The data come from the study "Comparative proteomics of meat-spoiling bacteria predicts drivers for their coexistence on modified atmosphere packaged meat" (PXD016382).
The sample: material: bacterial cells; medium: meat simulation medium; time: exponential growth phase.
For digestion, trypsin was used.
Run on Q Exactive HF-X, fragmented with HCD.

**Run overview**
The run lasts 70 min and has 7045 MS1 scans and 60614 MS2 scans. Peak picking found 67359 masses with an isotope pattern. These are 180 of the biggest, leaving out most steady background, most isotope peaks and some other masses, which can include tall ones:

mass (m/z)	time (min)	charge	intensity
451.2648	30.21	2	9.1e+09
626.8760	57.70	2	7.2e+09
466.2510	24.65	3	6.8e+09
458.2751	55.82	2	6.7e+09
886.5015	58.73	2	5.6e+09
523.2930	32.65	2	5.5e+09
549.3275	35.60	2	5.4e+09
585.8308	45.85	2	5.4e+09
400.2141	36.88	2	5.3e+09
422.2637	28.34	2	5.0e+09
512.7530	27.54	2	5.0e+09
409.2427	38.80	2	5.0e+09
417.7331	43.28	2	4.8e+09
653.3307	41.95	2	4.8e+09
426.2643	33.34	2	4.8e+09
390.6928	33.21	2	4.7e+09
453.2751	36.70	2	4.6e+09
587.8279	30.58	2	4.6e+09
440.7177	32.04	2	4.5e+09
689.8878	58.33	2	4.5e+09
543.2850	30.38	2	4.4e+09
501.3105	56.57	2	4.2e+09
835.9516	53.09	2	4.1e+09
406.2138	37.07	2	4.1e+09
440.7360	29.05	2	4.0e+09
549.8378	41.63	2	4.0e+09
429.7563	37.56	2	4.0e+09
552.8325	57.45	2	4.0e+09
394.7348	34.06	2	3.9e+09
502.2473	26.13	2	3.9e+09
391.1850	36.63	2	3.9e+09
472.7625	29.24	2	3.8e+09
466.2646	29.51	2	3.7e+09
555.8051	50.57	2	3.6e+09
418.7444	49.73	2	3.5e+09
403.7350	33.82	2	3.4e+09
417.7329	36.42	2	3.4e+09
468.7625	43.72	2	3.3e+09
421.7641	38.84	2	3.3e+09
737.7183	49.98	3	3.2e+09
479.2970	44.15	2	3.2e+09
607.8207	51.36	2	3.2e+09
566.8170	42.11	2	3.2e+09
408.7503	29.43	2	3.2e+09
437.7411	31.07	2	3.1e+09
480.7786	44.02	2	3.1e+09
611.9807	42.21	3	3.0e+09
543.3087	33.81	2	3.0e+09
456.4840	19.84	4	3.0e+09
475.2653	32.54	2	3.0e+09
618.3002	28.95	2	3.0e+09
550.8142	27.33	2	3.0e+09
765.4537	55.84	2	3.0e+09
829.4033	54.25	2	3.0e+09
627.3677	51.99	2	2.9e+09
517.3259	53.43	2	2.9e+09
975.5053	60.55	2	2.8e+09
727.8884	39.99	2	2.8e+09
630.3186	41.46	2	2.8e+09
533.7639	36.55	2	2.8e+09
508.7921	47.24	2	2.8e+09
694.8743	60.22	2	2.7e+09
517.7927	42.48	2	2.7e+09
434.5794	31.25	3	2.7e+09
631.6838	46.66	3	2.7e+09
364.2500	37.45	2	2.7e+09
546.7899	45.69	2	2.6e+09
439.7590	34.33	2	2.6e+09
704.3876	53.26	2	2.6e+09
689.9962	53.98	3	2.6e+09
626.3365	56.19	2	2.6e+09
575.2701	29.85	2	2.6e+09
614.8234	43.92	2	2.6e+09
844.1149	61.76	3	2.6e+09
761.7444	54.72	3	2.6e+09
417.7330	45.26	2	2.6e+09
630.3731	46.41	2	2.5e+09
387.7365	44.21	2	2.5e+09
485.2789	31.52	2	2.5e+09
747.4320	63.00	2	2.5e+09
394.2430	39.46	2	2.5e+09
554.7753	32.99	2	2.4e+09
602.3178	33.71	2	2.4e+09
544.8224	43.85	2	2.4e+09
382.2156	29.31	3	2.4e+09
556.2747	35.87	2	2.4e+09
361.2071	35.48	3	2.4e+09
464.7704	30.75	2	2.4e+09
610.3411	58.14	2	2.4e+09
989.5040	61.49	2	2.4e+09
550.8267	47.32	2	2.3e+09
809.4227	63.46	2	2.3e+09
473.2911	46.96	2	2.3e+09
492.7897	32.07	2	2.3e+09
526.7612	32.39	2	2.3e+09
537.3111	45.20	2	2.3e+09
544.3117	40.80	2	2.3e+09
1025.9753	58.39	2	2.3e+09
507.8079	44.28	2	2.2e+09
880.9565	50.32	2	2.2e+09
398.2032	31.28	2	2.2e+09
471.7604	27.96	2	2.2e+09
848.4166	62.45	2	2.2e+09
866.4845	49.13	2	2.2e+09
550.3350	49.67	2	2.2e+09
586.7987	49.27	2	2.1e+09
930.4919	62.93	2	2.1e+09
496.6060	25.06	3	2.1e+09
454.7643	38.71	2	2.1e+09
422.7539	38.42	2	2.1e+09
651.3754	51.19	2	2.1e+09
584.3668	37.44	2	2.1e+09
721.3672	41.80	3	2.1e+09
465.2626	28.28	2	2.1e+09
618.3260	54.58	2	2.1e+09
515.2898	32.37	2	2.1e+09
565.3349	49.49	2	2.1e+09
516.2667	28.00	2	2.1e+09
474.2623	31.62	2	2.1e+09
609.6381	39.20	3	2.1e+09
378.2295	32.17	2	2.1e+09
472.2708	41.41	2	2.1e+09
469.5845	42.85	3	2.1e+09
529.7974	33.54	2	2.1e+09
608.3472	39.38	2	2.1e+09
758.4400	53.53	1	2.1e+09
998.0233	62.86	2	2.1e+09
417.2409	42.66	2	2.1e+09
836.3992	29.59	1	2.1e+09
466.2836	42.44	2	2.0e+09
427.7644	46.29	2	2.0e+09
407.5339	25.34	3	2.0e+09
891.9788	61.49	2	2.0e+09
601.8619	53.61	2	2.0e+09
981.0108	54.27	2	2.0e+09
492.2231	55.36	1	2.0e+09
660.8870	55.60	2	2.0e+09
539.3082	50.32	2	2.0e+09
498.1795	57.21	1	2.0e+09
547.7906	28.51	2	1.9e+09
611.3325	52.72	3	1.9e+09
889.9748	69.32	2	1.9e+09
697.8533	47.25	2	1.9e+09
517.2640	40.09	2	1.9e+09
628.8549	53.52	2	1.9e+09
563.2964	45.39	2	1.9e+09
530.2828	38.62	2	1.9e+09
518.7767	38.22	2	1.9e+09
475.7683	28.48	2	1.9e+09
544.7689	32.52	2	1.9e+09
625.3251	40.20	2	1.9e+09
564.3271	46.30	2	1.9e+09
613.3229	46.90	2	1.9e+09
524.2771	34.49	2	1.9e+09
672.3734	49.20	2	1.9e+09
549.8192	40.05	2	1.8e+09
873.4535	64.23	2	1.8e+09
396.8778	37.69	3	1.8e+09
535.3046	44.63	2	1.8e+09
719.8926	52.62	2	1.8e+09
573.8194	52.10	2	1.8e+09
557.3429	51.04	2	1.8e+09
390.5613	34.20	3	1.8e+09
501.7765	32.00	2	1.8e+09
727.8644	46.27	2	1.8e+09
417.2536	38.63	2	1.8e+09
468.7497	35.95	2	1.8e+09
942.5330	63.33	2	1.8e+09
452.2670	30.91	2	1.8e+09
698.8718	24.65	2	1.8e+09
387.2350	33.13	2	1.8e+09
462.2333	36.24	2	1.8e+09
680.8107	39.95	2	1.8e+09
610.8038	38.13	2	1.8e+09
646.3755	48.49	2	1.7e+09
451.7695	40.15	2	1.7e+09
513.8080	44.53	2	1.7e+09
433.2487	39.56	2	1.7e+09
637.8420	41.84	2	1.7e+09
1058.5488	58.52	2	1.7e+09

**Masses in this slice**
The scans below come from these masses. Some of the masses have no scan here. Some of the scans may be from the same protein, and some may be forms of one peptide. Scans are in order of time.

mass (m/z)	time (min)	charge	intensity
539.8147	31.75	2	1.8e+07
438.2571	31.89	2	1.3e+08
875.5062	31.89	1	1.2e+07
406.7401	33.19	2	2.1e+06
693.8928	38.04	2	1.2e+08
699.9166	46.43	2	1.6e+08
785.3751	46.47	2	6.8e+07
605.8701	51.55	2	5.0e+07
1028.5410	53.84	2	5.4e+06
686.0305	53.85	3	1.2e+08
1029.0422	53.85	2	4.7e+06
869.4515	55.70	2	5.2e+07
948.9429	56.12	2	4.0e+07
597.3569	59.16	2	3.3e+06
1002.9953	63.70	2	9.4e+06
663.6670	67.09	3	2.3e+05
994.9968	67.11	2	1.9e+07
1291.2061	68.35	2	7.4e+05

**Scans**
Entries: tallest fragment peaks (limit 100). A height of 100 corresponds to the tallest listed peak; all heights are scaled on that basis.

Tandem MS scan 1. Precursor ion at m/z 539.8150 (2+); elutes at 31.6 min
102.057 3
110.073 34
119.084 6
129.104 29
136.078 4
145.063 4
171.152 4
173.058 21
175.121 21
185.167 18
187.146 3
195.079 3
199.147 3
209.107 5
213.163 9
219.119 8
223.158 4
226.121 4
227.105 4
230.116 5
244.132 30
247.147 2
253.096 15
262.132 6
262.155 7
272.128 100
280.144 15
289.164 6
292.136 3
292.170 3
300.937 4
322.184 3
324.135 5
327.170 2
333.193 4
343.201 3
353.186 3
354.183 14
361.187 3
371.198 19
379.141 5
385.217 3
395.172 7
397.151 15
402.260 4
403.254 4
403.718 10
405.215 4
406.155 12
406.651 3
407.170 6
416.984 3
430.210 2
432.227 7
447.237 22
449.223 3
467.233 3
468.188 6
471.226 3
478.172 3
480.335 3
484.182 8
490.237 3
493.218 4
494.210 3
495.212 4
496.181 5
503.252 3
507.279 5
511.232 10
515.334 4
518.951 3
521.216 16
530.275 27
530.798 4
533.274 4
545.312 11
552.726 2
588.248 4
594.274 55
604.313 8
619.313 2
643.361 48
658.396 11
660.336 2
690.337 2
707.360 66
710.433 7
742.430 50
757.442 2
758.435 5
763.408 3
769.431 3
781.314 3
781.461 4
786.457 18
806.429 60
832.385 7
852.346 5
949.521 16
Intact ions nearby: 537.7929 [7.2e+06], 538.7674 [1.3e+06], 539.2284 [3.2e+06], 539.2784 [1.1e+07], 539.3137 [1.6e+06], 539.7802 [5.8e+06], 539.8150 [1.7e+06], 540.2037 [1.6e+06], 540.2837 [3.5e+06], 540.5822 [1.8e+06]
Peak identities:
ion	m/z
imm E	102.06
imm Y	136.08
y1	175.12
b2	292.17
y3	361.19
y7-NH3 2+	385.22
y4	432.23
p-NH3 2+	530.80
y5	545.31
y6	658.40
y7-NH3	769.43
y7	786.46
y8	949.52
Proposed peptide: KYQIIAGER picked at isotope +1
Estimated probability: 90%
Protein: Chromosome (Plasmid) partitioning protein ParB / Stage 0 sporulation protein J (C122C_0775, A0A9Q3SXN3)

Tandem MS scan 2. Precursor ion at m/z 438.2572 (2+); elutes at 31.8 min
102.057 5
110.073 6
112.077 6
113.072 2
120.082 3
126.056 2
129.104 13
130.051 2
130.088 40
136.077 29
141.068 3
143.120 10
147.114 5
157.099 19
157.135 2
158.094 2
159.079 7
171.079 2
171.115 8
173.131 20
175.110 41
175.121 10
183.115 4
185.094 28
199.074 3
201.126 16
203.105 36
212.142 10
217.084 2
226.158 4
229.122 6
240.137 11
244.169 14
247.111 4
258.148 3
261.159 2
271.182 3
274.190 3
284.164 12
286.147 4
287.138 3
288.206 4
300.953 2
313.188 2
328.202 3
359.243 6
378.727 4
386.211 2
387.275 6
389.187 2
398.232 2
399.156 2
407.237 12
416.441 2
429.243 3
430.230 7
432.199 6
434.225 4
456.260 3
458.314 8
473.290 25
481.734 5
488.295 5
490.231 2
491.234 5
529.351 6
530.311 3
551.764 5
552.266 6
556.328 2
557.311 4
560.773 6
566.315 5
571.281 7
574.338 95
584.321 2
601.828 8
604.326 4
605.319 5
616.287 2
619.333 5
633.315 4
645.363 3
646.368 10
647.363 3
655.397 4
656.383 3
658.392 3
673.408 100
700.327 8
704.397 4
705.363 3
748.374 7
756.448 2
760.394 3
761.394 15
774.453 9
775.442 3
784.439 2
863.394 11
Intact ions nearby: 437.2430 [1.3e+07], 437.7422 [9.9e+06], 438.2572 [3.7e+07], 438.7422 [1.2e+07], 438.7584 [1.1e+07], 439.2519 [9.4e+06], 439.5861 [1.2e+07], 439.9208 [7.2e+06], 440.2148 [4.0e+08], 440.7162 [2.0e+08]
Peak identities:
ion	m/z
y1-NH3	158.09
internal TV-CO	173.13
a2	175.11
y1	175.12
internal TV-H2O	183.12
b2-H2O	185.09
internal TV	201.13
b2	203.11
y2-NH3	271.18
b3-H2O	284.16
internal TNA	287.14
y2	288.21
y6-H2O 2+	328.20
y3	359.24
y7-H2O 2+	378.73
internal VTNA	386.21
y4-NH3	456.26
y4	473.29
y5-H2O	556.33
y5-NH3	557.31
b6-NH3	571.28
y5	574.34
y6-H2O	655.40
y6-NH3	656.38
y6	673.41
y7-H2O	756.45
y7	774.45
Proposed peptide: TTVTNALR
Estimated probability: 99%
Protein: Chromosome (Plasmid) partitioning protein ParB / Stage 0 sporulation protein J (C122C_0775, A0A9Q3SXN3)
Probably mixed in: ESEAALVR (2+, m/z 437.74): b2 217.08, y2 274.19, y3 387.28, y4 458.31, y5 529.35, y6 658.39

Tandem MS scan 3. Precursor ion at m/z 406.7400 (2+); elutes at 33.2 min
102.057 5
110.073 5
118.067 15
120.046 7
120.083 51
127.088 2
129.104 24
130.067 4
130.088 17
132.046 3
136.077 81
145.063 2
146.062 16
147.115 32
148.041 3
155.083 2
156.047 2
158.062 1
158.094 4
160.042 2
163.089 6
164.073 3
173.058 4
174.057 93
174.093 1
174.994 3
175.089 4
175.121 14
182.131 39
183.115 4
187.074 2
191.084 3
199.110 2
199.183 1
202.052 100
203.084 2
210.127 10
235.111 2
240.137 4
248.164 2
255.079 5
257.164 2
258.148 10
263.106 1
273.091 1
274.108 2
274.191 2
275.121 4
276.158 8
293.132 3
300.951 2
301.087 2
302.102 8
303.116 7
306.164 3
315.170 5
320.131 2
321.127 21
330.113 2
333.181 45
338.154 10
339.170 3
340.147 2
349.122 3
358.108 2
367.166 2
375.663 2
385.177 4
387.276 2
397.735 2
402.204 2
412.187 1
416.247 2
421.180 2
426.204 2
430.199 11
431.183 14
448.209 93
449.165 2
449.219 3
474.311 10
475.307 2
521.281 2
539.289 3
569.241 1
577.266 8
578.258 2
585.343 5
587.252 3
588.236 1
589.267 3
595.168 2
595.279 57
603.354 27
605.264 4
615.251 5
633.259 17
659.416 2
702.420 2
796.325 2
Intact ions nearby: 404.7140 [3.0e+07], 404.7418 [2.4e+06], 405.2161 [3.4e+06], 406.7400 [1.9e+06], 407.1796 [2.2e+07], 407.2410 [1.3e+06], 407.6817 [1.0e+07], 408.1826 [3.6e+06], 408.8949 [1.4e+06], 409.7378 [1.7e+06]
Peak identities: nothing assigned
Proposed peptide: not identified

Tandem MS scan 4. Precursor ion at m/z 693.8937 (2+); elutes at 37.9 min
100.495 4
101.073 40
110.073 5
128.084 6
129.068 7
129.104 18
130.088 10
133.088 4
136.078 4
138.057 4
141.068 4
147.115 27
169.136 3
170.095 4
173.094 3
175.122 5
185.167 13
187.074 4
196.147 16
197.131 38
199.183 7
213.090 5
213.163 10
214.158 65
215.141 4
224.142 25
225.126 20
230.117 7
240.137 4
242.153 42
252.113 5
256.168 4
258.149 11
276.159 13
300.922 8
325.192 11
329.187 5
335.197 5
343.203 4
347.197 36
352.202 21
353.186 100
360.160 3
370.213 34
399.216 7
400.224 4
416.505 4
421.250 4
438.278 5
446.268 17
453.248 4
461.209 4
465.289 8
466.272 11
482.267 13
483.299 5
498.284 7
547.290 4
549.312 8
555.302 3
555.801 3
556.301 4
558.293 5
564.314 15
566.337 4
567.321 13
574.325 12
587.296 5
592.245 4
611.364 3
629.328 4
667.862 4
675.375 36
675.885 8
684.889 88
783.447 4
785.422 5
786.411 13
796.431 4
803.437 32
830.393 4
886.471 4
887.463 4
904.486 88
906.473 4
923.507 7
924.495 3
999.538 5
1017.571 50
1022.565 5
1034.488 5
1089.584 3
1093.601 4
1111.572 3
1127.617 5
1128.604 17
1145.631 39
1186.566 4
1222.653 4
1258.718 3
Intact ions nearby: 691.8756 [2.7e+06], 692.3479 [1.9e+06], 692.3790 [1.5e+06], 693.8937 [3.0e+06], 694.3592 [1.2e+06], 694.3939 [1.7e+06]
Peak identities:
ion	m/z
a1	101.07
y1-H2O	129.10
y1-NH3	130.09
y1	147.12
internal LT-H2O	197.13
a2	214.16
internal LT	215.14
b2-H2O	224.14
b2-NH3	225.13
internal TQ	230.12
b2	242.15
y2-H2O	258.15
y2	276.16
internal QLT-H2O	325.19
y3-H2O	329.19
internal QLT	343.20
y3	347.20
b3-H2O	352.20
b3-NH3	353.19
b3	370.21
internal TQVA	400.22
y4	446.27
b4-H2O	465.29
b4-NH3	466.27
b4	483.30
y10-H2O 2+	564.31
b5-H2O	566.34
b5-NH3	567.32
y5	574.33
y6	675.38
p-H2O 2+	684.89
y7-H2O	785.42
y7-NH3	786.41
b7-NH3	796.43
y7	803.44
y8-H2O	886.47
y8-NH3	887.46
y8	904.49
b8-H2O	923.51
b8-NH3	924.50
y9	1017.57
y10-H2O	1127.62
y10-NH3	1128.60
y10	1145.63
b11-H2O	1222.65
y11	1258.72
Proposed peptide: QLQLTQTQVAEK
Estimated probability: 99%
Protein: Chromosome (Plasmid) partitioning protein ParB / Stage 0 sporulation protein J (C122C_0775, A0A9Q3SXN3)

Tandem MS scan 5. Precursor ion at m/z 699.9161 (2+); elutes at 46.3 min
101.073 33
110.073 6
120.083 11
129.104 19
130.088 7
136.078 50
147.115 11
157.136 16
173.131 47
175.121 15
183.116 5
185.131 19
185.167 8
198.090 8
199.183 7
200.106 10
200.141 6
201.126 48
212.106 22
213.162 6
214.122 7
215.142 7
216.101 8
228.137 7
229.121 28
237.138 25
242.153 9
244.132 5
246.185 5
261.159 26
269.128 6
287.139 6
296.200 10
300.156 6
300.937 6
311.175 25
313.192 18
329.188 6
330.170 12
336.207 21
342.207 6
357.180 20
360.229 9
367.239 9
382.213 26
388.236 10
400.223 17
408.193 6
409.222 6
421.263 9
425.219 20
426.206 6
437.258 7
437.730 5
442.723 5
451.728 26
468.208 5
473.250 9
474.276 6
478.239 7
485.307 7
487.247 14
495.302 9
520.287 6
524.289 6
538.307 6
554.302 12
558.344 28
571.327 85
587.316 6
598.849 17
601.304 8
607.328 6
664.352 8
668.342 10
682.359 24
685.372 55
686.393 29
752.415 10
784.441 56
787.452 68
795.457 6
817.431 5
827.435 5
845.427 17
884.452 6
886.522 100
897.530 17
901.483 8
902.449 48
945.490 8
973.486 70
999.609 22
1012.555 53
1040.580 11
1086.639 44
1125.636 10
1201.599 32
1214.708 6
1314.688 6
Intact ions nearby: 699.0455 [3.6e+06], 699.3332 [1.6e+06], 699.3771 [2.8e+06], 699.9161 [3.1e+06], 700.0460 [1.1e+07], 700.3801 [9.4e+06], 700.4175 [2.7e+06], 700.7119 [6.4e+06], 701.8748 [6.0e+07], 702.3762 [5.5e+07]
Peak identities:
ion	m/z
imm Q	101.07
a2	157.14
y1	175.12
b2	185.13
internal AQS-H2O	269.13
internal AQS	287.14
internal QSI-H2O	311.18
b3	313.19
internal QSI	329.19
b4-H2O	382.21
y3	388.24
b4	400.22
b5-H2O	495.30
y5	558.34
y11-H2O 2+	598.85
y7	787.45
y8	886.52
y9	999.61
y10	1086.64
b11	1125.64
y11	1214.71
Proposed peptide: IAQSIVTQGLNVR
Estimated probability: 99%
Protein: a variant or close relative of Chromosome (Plasmid) partitioning protein ParB / Stage 0 sporulation protein J (C122C_0775, A0A9Q3SXN3)

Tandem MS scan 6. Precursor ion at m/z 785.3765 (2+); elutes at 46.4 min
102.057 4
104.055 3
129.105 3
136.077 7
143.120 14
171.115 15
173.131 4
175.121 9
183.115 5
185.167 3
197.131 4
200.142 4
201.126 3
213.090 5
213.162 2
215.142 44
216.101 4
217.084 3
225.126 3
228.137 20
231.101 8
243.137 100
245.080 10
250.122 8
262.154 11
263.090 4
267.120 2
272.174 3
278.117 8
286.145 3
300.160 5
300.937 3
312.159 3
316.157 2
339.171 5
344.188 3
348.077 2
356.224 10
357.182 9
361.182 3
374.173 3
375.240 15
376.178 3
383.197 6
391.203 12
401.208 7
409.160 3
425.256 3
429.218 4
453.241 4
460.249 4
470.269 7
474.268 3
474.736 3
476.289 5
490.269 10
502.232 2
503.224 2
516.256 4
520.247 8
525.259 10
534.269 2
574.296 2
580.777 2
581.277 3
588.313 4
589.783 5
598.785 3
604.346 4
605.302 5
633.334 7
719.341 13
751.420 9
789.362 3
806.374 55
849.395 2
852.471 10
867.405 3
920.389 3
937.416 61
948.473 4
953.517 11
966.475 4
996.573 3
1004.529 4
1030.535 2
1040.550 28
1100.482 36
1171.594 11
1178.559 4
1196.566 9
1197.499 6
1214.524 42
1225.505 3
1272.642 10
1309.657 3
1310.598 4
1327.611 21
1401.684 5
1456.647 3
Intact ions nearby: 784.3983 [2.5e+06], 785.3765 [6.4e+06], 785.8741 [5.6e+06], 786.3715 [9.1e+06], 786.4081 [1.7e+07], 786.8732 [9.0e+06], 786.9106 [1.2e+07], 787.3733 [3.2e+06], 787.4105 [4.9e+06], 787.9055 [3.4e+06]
Peak identities:
ion	m/z
imm E	102.06
imm M	104.06
imm Y	136.08
internal LS-CO	173.13
y1	175.12
internal LS-H2O	183.12
internal IN-CO	200.14
internal LS	201.13
a2	215.14
b2-H2O	225.13
internal IN	228.14
b2	243.14
internal NY-CO	250.12
y2	262.15
internal NY	278.12
internal EIN-H2O	339.17
b3	356.22
internal EIN	357.18
y3	375.24
internal INY	391.20
internal NYM	409.16
b4-NH3	453.24
b4	470.27
y4	490.27
internal EINY	520.25
y5	605.30
b5	633.33
y6	719.34
y7	806.37
y8-NH3	920.39
y8	937.42
y9	1100.48
y10-NH3	1197.50
y10	1214.52
y11	1327.61
y12	1456.65
Proposed peptide: IEINYMSNDDLSR
Estimated probability: 99%
Protein: Chromosome (Plasmid) partitioning protein ParB / Stage 0 sporulation protein J (C122C_0775, A0A9Q3SXN3)
Probably mixed in: EGGHTVGAGTVTEIED (2+, m/z 786.37): y2 263.09, y3 376.18, b6 581.28, b10 867.41, b11 966.48, b13 1196.57, b14 1309.66

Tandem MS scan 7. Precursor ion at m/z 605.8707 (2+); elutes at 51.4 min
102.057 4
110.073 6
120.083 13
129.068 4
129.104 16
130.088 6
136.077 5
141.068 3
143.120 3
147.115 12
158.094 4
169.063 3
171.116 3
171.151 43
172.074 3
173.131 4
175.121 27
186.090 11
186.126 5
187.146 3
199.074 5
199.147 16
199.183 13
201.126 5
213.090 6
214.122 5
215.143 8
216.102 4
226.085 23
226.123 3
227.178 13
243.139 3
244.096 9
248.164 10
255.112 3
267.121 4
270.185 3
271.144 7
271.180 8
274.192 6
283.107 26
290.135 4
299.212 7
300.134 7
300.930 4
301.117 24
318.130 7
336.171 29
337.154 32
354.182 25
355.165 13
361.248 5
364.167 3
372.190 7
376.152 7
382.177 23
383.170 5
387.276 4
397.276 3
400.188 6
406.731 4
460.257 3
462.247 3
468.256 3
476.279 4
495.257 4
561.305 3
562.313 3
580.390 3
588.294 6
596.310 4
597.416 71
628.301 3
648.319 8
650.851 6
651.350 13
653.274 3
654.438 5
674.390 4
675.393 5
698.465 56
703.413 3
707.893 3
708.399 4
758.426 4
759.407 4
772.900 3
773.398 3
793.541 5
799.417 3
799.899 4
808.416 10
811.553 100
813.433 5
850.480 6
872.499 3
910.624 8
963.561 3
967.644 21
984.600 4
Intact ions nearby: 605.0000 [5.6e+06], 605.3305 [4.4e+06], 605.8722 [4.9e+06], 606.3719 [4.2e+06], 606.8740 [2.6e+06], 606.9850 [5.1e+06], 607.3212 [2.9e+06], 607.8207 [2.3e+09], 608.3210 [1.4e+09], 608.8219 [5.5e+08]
Peak identities:
ion	m/z
a1	102.06
y1-NH3	158.09
internal NG	172.07
y1	175.12
internal LT-CO	187.15
internal II-CO	199.18
internal LT	215.14
a2	216.10
b2-H2O	226.09
internal II	227.18
b2	244.10
internal GVL	270.19
internal NGV	271.14
y2	274.19
b3-H2O	283.11
y5 2+	299.21
b3	301.12
a4	372.19
b4-H2O	382.18
y3	387.28
y7-H2O 2+	397.28
b4	400.19
y5-NH3	580.39
b6-H2O	596.31
y5	597.42
y6	698.47
y7-H2O	793.54
y7	811.55
y8	910.62
y9	967.64
Proposed peptide: ENGVLTPIIVR
Estimated probability: 99%
Protein: Chromosome (Plasmid) partitioning protein ParB / Stage 0 sporulation protein J (C122C_0775, A0A9Q3SXN3)

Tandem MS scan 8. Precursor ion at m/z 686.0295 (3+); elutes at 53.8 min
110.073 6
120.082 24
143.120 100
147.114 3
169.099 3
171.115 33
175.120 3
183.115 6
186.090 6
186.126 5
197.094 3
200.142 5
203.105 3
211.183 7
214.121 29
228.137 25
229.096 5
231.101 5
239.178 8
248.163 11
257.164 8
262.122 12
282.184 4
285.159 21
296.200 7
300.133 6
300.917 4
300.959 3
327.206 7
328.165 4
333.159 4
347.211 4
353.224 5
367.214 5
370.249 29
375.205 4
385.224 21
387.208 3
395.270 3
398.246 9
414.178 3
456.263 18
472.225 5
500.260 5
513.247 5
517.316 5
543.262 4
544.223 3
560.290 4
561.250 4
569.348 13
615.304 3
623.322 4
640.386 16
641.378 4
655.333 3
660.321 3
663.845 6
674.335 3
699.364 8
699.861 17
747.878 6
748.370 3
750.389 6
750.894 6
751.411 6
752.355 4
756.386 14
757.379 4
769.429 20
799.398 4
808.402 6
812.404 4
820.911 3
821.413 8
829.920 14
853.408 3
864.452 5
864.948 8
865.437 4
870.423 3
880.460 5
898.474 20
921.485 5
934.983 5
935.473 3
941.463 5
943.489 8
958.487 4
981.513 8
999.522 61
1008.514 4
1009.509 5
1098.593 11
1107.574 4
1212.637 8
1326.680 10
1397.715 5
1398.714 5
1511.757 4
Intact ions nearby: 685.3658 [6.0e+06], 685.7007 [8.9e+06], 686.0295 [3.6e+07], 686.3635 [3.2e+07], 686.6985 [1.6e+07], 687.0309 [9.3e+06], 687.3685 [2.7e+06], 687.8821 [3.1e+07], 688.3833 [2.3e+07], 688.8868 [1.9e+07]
Peak identities:
ion	m/z
imm H	110.07
imm F	120.08
a2	143.12
y1	147.11
b2	171.12
internal NA	186.09
a3	200.14
internal TE-CO	203.11
b3	228.14
internal NN	229.10
internal TE	231.10
y2	248.16
a4	257.16
internal FN	262.12
b4	285.16
internal NAN	300.13
internal NNV	328.17
internal FNA	333.16
y3-H2O	367.21
a5	370.25
internal LFN	375.21
y3	385.22
b5	398.25
internal NANN	414.18
y4	456.26
y9 2+	500.26
y5	569.35
y6	640.39
y12-NH3 2+	655.33
y12 2+	663.85
y13 2+	699.36
y14-NH3 2+	747.88
y14 2+	756.39
y7	769.43
y15-H2O 2+	820.91
y15-NH3 2+	821.41
y15 2+	829.92
y8-H2O	880.46
y8	898.47
b10-NH3	941.46
y18 2+	943.49
b10	958.49
y9-H2O	981.51
y9	999.52
y10	1098.59
y11	1212.64
y12	1326.68
y13	1397.72
y14	1511.76
Proposed peptide: GLGGLFNANNVTEEALAHTK
Estimated probability: 99%
Protein: Chromosome (Plasmid) partitioning protein ParB / Stage 0 sporulation protein J (C122C_0775, A0A9Q3SXN3)
Probably mixed in: VNIIDTPGHVDFTIEVER (3+, m/z 685.36): y1 175.12, b2 214.12, b3 327.21, y8 1008.51, y9 1107.57, y12 1398.71

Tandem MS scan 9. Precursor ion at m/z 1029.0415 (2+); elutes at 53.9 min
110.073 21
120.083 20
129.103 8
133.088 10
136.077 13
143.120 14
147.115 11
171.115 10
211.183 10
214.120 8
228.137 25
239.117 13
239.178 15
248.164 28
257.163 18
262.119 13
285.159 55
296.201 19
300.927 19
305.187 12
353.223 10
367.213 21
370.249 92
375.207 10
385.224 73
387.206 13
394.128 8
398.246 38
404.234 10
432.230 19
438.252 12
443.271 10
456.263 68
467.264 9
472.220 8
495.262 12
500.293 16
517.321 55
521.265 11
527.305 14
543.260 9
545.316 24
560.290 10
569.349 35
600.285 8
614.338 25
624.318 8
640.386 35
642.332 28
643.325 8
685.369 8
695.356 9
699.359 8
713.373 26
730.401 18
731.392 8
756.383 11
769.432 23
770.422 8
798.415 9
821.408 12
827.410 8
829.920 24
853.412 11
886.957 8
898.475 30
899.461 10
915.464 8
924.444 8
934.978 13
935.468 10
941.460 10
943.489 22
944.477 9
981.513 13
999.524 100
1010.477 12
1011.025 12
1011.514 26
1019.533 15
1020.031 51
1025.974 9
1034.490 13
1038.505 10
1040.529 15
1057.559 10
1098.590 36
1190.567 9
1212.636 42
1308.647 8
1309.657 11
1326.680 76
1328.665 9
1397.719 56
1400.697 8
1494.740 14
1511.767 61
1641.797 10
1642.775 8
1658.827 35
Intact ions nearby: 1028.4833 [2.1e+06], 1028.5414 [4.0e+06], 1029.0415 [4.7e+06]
Peak identities:
ion	m/z
imm H	110.07
imm F	120.08
y1-H2O	129.10
a2	143.12
y1	147.12
b2	171.12
internal NV	214.12
b3	228.14
internal HT	239.12
y2	248.16
a4	257.16
b4	285.16
y3-H2O	367.21
a5	370.25
internal LFN	375.21
y3	385.22
b5	398.25
internal GLFN	432.23
y4-H2O	438.25
y4	456.26
a6	517.32
b6-H2O	527.31
b6	545.32
y5	569.35
y6	640.39
b7-NH3	642.33
y13 2+	699.36
b8-NH3	713.37
b8	730.40
y14 2+	756.38
y7	769.43
y15-NH3 2+	821.41
b9-NH3	827.41
y15 2+	829.92
y8	898.48
y18-NH3 2+	934.98
b10-NH3	941.46
y18 2+	943.49
y9-H2O	981.51
y9	999.52
p-H2O 2+	1019.53
p-NH3 2+	1020.03
b11-NH3	1040.53
b11	1057.56
y10	1098.59
y11	1212.64
y12-NH3	1309.66
y12	1326.68
y13	1397.72
y14-NH3	1494.74
y14	1511.77
y15-NH3	1641.80
y15	1658.83
Proposed peptide: GLGGLFNANNVTEEALAHTK picked at isotope +1
Estimated probability: 99%
Protein: Chromosome (Plasmid) partitioning protein ParB / Stage 0 sporulation protein J (C122C_0775, A0A9Q3SXN3)

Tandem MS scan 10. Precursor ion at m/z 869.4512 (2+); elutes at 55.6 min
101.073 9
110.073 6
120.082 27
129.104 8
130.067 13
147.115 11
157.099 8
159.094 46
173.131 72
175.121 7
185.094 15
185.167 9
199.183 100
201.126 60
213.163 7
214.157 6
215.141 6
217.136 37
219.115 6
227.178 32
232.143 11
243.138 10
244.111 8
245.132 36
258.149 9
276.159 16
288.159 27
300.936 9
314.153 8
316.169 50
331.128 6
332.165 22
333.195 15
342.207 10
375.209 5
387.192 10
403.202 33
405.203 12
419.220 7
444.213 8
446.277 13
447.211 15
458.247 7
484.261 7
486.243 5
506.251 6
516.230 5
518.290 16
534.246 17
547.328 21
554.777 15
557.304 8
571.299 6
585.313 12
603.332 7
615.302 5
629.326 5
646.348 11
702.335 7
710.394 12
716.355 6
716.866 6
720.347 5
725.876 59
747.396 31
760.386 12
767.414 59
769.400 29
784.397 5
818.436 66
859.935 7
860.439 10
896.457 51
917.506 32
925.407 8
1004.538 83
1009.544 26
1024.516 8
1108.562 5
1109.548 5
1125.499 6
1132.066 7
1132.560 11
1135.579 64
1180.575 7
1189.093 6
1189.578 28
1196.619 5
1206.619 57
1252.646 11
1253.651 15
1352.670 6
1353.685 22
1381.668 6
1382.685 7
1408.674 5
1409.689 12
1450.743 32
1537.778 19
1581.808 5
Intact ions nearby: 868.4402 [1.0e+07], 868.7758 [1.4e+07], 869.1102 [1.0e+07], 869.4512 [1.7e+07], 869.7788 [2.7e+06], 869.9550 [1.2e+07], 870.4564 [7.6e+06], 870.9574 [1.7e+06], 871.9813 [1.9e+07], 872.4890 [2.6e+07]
Peak identities:
ion	m/z
imm Q	101.07
imm F	120.08
y1-H2O	129.10
y1	147.12
internal SP-CO	157.10
a2	173.13
internal SP	185.09
b2	201.13
internal LE-CO	215.14
internal PF-CO	217.14
internal FA	219.12
internal LE	243.14
internal PF	245.13
y2-H2O	258.15
y2	276.16
b3	288.16
internal SPF-H2O	314.15
internal PFA	316.17
internal SPF	332.17
y3-H2O	387.19
internal SPFA	403.20
y3	405.20
internal PFAM	447.21
y4	518.29
internal PFAMS	534.25
b6-H2O	585.31
y5-NH3	629.33
y5	646.35
b7-H2O	716.36
y13-H2O 2+	716.87
y13 2+	725.88
y6	747.40
y14-H2O 2+	760.39
y7	818.44
p-H2O 2+	860.44
y8	917.51
y9	1004.54
y10	1135.58
y11	1206.62
y12	1353.69
y13	1450.74
y14	1537.78
Proposed peptide: TVSPFAMSVATQLEEK
Estimated probability: 99%
Protein: Chromosome (Plasmid) partitioning protein ParB / Stage 0 sporulation protein J (C122C_0775, A0A9Q3SXN3)
Probably mixed in: IIDSQLSEHQAEGWLEGYTLTGR (3+, m/z 868.44): y1 175.12, b2 227.18, y2 232.14, b3 342.21, y4 446.28, y5 547.33, b5 557.30, y6 710.39, y7 767.41, y8 896.46, y9 1009.54, y11 1252.65

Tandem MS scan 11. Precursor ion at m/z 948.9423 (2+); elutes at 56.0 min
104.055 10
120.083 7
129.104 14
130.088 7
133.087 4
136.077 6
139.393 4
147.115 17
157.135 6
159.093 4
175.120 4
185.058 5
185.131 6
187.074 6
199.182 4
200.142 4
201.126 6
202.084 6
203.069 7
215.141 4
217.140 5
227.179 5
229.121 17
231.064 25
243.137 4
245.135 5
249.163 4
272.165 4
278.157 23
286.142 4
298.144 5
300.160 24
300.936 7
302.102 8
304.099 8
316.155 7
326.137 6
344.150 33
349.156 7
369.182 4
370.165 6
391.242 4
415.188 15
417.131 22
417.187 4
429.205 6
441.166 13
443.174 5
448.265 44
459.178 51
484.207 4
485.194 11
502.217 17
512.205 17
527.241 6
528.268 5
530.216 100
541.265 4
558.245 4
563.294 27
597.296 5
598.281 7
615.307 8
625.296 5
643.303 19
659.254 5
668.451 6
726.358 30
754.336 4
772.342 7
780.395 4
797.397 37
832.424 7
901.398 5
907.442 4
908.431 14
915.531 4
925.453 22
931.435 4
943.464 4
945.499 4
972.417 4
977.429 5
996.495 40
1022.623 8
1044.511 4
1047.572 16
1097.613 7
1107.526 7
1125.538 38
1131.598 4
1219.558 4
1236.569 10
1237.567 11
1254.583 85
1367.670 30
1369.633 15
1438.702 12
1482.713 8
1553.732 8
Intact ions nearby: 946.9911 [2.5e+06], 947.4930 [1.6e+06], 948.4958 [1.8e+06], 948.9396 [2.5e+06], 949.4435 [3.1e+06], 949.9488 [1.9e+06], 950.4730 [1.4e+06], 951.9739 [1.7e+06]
Peak identities:
ion	m/z
imm M	104.06
y1-H2O	129.10
y1-NH3	130.09
imm Y	136.08
y1	147.12
internal AI-CO	157.14
internal AI	185.13
internal DA	187.07
internal DL-CO	201.13
a2	203.07
internal IE-CO	215.14
internal LM-CO	217.14
internal DL	229.12
b2	231.06
internal IE	243.14
internal LM	245.14
y2	278.16
internal DGL	286.14
internal LDA	300.16
a3	316.16
b3-H2O	326.14
b3	344.15
y3	391.24
internal DLDA	415.19
internal DGLM	417.19
internal DAIE	429.21
b4-H2O	441.17
y4	448.27
b4	459.18
b5-H2O	512.21
b5	530.22
y5	563.29
a6	615.31
b6-H2O	625.30
b6	643.30
y6	726.36
b7-H2O	754.34
b7	772.34
y7	797.40
b8	901.40
y8-H2O	907.44
y8-NH3	908.43
y8	925.45
y9	996.50
y10-H2O	1107.53
y10	1125.54
y11-H2O	1236.57
y11-NH3	1237.57
y11	1254.58
y12	1367.67
y13	1438.70
y14	1553.73
Proposed peptide: DDLDAIEEAQAYDGLMK
Estimated probability: 99%
Protein: Chromosome (Plasmid) partitioning protein ParB / Stage 0 sporulation protein J (C122C_0775, A0A9Q3SXN3)

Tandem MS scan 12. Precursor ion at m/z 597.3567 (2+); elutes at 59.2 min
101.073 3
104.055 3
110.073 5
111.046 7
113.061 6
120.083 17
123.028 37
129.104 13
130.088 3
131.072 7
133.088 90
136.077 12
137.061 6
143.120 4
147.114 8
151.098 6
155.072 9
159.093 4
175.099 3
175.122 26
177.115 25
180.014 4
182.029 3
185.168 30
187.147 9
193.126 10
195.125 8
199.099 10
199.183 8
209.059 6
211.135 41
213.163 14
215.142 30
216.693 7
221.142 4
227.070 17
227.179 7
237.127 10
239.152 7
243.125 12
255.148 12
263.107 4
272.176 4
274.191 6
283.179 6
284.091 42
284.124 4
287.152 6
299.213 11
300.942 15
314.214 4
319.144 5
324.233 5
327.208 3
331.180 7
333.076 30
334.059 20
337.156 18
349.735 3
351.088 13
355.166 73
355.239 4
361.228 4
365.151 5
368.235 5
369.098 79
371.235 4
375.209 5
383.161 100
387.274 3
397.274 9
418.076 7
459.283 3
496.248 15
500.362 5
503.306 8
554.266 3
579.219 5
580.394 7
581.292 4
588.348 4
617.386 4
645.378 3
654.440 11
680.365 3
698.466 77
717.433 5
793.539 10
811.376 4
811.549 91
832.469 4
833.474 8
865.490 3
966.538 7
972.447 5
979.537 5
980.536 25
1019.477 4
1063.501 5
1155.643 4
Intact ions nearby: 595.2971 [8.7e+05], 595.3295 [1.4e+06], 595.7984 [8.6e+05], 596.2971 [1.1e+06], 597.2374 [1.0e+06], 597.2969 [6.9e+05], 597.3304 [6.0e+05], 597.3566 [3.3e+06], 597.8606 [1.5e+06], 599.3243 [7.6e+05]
Against scan 7, the neutral mass is about 17.03 Da lighter. The peaks in common include that scan's y1, y2, y3, y5 2+, y6 and y7. Shifted by that mass: scan 7's b2 to 227.07, b3 to 284.09, b4 to 383.16.
Peak identities:
ion	m/z
y1	175.12
b2-H2O	209.06
b2	227.07
y2	274.19
b3	284.09
y5 2+	299.21
internal VLT	314.21
internal PII	324.23
y6 2+	349.74
a4	355.17
b4-H2O	365.15
internal GVLT	371.24
b4	383.16
y3	387.27
y7-H2O 2+	397.27
b5	496.25
y4	500.36
y5-NH3	580.39
p-H2O 2+	588.35
y6	698.47
y7-H2O	793.54
y7	811.55
Proposed peptide: EN[Ammonia-loss]GVLTPIIVR
Estimated probability: 75%
Protein: Chromosome (Plasmid) partitioning protein ParB / Stage 0 sporulation protein J (C122C_0775, A0A9Q3SXN3), if the peptide is right

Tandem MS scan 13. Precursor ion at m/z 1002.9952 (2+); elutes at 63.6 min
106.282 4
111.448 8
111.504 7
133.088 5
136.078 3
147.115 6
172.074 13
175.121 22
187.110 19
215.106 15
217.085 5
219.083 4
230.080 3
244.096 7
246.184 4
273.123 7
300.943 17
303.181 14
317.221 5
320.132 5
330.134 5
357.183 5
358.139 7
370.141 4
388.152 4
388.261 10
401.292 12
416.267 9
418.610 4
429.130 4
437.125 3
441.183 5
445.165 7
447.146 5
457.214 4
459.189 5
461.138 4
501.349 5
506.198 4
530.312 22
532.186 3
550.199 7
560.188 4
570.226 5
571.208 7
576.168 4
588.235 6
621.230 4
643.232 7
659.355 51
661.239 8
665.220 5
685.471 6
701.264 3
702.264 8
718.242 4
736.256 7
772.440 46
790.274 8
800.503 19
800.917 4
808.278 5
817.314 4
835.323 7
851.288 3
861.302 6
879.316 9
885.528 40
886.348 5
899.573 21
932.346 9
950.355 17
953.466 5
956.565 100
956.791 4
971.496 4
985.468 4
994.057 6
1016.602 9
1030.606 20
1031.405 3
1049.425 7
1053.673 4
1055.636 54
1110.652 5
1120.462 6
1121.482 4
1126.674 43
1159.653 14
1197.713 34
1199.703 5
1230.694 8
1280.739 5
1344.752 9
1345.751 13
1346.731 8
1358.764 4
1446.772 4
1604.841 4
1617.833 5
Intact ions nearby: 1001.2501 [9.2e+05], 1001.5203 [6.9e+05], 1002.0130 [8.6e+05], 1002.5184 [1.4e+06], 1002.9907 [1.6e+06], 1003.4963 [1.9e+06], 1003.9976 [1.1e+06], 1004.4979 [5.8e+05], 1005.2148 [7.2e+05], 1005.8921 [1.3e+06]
Peak identities:
ion	m/z
y1	175.12
a2	187.11
b2	215.11
internal DT	217.09
internal M[Oxidation]A	219.08
internal EN	244.10
y2	303.18
internal TM[Oxidation]A	320.13
b3	330.13
internal IEN	357.18
y3	416.27
b4	445.17
internal DDDT	447.15
y4	530.31
b5	560.19
b6-H2O	643.23
y5	659.36
b6	661.24
y6	772.44
b7-H2O	790.27
b7	808.28
b8-H2O	861.30
b8	879.32
y7	885.53
b9-H2O	932.35
b9	950.36
y8	956.57
b10-H2O	1031.41
b10	1049.43
y9	1055.64
b11	1120.46
y10	1126.67
y11	1197.71
y12	1344.75
y12 iso1	1345.75
Proposed peptide: DVDDDTM[Oxidation]AAVALIENLQR
Estimated probability: 99%
Protein: Chromosome (Plasmid) partitioning protein ParB / Stage 0 sporulation protein J (C122C_0775, A0A9Q3SXN3)

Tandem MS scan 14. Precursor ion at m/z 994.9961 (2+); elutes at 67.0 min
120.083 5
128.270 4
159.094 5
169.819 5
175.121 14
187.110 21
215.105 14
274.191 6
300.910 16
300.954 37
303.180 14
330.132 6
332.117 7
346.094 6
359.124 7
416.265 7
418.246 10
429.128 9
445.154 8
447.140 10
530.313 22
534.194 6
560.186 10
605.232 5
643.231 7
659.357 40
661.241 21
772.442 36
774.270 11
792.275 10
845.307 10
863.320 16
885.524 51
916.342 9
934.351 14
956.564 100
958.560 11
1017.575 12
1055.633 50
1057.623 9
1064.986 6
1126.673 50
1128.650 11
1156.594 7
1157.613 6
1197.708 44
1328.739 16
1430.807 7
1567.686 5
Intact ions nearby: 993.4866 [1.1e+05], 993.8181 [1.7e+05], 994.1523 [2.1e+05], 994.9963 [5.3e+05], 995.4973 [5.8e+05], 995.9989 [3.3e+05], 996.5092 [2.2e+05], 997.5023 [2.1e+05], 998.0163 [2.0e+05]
Against scan 13, the neutral mass is about 16.00 Da lighter. Shared peaks include scan 13's y4, y5, y6, y7, y8, y9, y10 and y11. Shifted by that mass: scan 13's b7 to 792.28, b8 to 863.32, b9 to 934.35, y12 to 1328.74.
Peak identities:
ion	m/z
y1	175.12
a2	187.11
b2	215.11
y2	303.18
b3	330.13
internal DDD	346.09
y3	416.27
b4	445.15
internal DDDT	447.14
y4	530.31
b5	560.19
b6-H2O	643.23
y5	659.36
b6	661.24
y6	772.44
b7-H2O	774.27
b7	792.28
b8-H2O	845.31
b8	863.32
y7	885.52
b9-H2O	916.34
b9	934.35
y8	956.56
y9	1055.63
y10	1126.67
y11	1197.71
y12	1328.74
Proposed peptide: DVDDDTMAAVALIENLQR
Estimated probability: 99%
Protein: Chromosome (Plasmid) partitioning protein ParB / Stage 0 sporulation protein J (C122C_0775, A0A9Q3SXN3)

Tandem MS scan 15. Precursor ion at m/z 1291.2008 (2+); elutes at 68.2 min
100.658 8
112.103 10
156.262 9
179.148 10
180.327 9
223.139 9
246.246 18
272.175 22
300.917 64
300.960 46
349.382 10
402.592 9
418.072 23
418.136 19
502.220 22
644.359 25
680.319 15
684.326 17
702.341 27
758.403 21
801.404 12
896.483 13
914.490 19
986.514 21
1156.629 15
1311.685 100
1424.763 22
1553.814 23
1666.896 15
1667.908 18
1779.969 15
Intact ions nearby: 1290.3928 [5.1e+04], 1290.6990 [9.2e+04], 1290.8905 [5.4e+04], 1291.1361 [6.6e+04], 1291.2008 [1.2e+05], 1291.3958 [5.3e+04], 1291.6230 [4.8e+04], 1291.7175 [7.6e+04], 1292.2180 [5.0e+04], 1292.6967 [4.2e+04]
Peak identities:
ion	m/z
y2	272.18
b5	502.22
y5	644.36
b7-H2O	684.33
b7	702.34
y6	758.40
b8	801.40
b9-H2O	896.48
b9	914.49
y8	986.51
b11	1156.63
y11	1311.69
y12	1424.76
y13	1553.81
y14	1666.90
y14 iso1	1667.91
y15	1779.97
Proposed peptide: VTDGESIVLIELPDIEVNPFQPR picked at isotope +1
Estimated probability: 99%
Protein: Chromosome (Plasmid) partitioning protein ParB / Stage 0 sporulation protein J (C122C_0775, A0A9Q3SXN3)

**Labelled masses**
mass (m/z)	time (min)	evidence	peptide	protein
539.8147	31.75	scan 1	KYQIIAGER picked at isotope +1	Chromosome (Plasmid) partitioning protein ParB / Stage 0 sporulation protein J (A0A9Q3SXN3)
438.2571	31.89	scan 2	TTVTNALR	Chromosome (Plasmid) partitioning protein ParB / Stage 0 sporulation protein J (A0A9Q3SXN3)
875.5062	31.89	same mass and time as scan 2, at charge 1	TTVTNALR	Chromosome (Plasmid) partitioning protein ParB / Stage 0 sporulation protein J (A0A9Q3SXN3)
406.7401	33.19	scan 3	not assigned	-
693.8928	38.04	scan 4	QLQLTQTQVAEK	Chromosome (Plasmid) partitioning protein ParB / Stage 0 sporulation protein J (A0A9Q3SXN3)
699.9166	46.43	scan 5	IAQSIVTQGLNVR	a variant or close relative of Chromosome (Plasmid) partitioning protein ParB / Stage 0 sporulation protein J (A0A9Q3SXN3)
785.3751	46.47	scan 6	IEINYMSNDDLSR	Chromosome (Plasmid) partitioning protein ParB / Stage 0 sporulation protein J (A0A9Q3SXN3)
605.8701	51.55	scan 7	ENGVLTPIIVR	Chromosome (Plasmid) partitioning protein ParB / Stage 0 sporulation protein J (A0A9Q3SXN3)
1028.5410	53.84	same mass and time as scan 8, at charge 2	GLGGLFNANNVTEEALAHTK	Chromosome (Plasmid) partitioning protein ParB / Stage 0 sporulation protein J (A0A9Q3SXN3)
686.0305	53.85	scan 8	GLGGLFNANNVTEEALAHTK	Chromosome (Plasmid) partitioning protein ParB / Stage 0 sporulation protein J (A0A9Q3SXN3)
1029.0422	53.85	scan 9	GLGGLFNANNVTEEALAHTK picked at isotope +1	Chromosome (Plasmid) partitioning protein ParB / Stage 0 sporulation protein J (A0A9Q3SXN3)
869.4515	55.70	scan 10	TVSPFAMSVATQLEEK	Chromosome (Plasmid) partitioning protein ParB / Stage 0 sporulation protein J (A0A9Q3SXN3)
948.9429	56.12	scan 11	DDLDAIEEAQAYDGLMK	Chromosome (Plasmid) partitioning protein ParB / Stage 0 sporulation protein J (A0A9Q3SXN3)
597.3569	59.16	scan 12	EN[Ammonia-loss]GVLTPIIVR (uncertain)	Chromosome (Plasmid) partitioning protein ParB / Stage 0 sporulation protein J (A0A9Q3SXN3), if the peptide is right
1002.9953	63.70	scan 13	DVDDDTM[Oxidation]AAVALIENLQR	Chromosome (Plasmid) partitioning protein ParB / Stage 0 sporulation protein J (A0A9Q3SXN3)
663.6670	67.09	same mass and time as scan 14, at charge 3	DVDDDTMAAVALIENLQR	Chromosome (Plasmid) partitioning protein ParB / Stage 0 sporulation protein J (A0A9Q3SXN3)
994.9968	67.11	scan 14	DVDDDTMAAVALIENLQR	Chromosome (Plasmid) partitioning protein ParB / Stage 0 sporulation protein J (A0A9Q3SXN3)
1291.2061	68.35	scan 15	VTDGESIVLIELPDIEVNPFQPR picked at isotope +1	Chromosome (Plasmid) partitioning protein ParB / Stage 0 sporulation protein J (A0A9Q3SXN3)

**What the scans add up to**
- Scans 1, 2, 4, 5, 6, 7, 8, 9, 10, 11, 13, 14 and 15: 11 peptides of Chromosome (Plasmid) partitioning protein ParB / Stage 0 sporulation protein J (C122C_0775, A0A9Q3SXN3) or of its close relatives. Scan 12 may belong here too.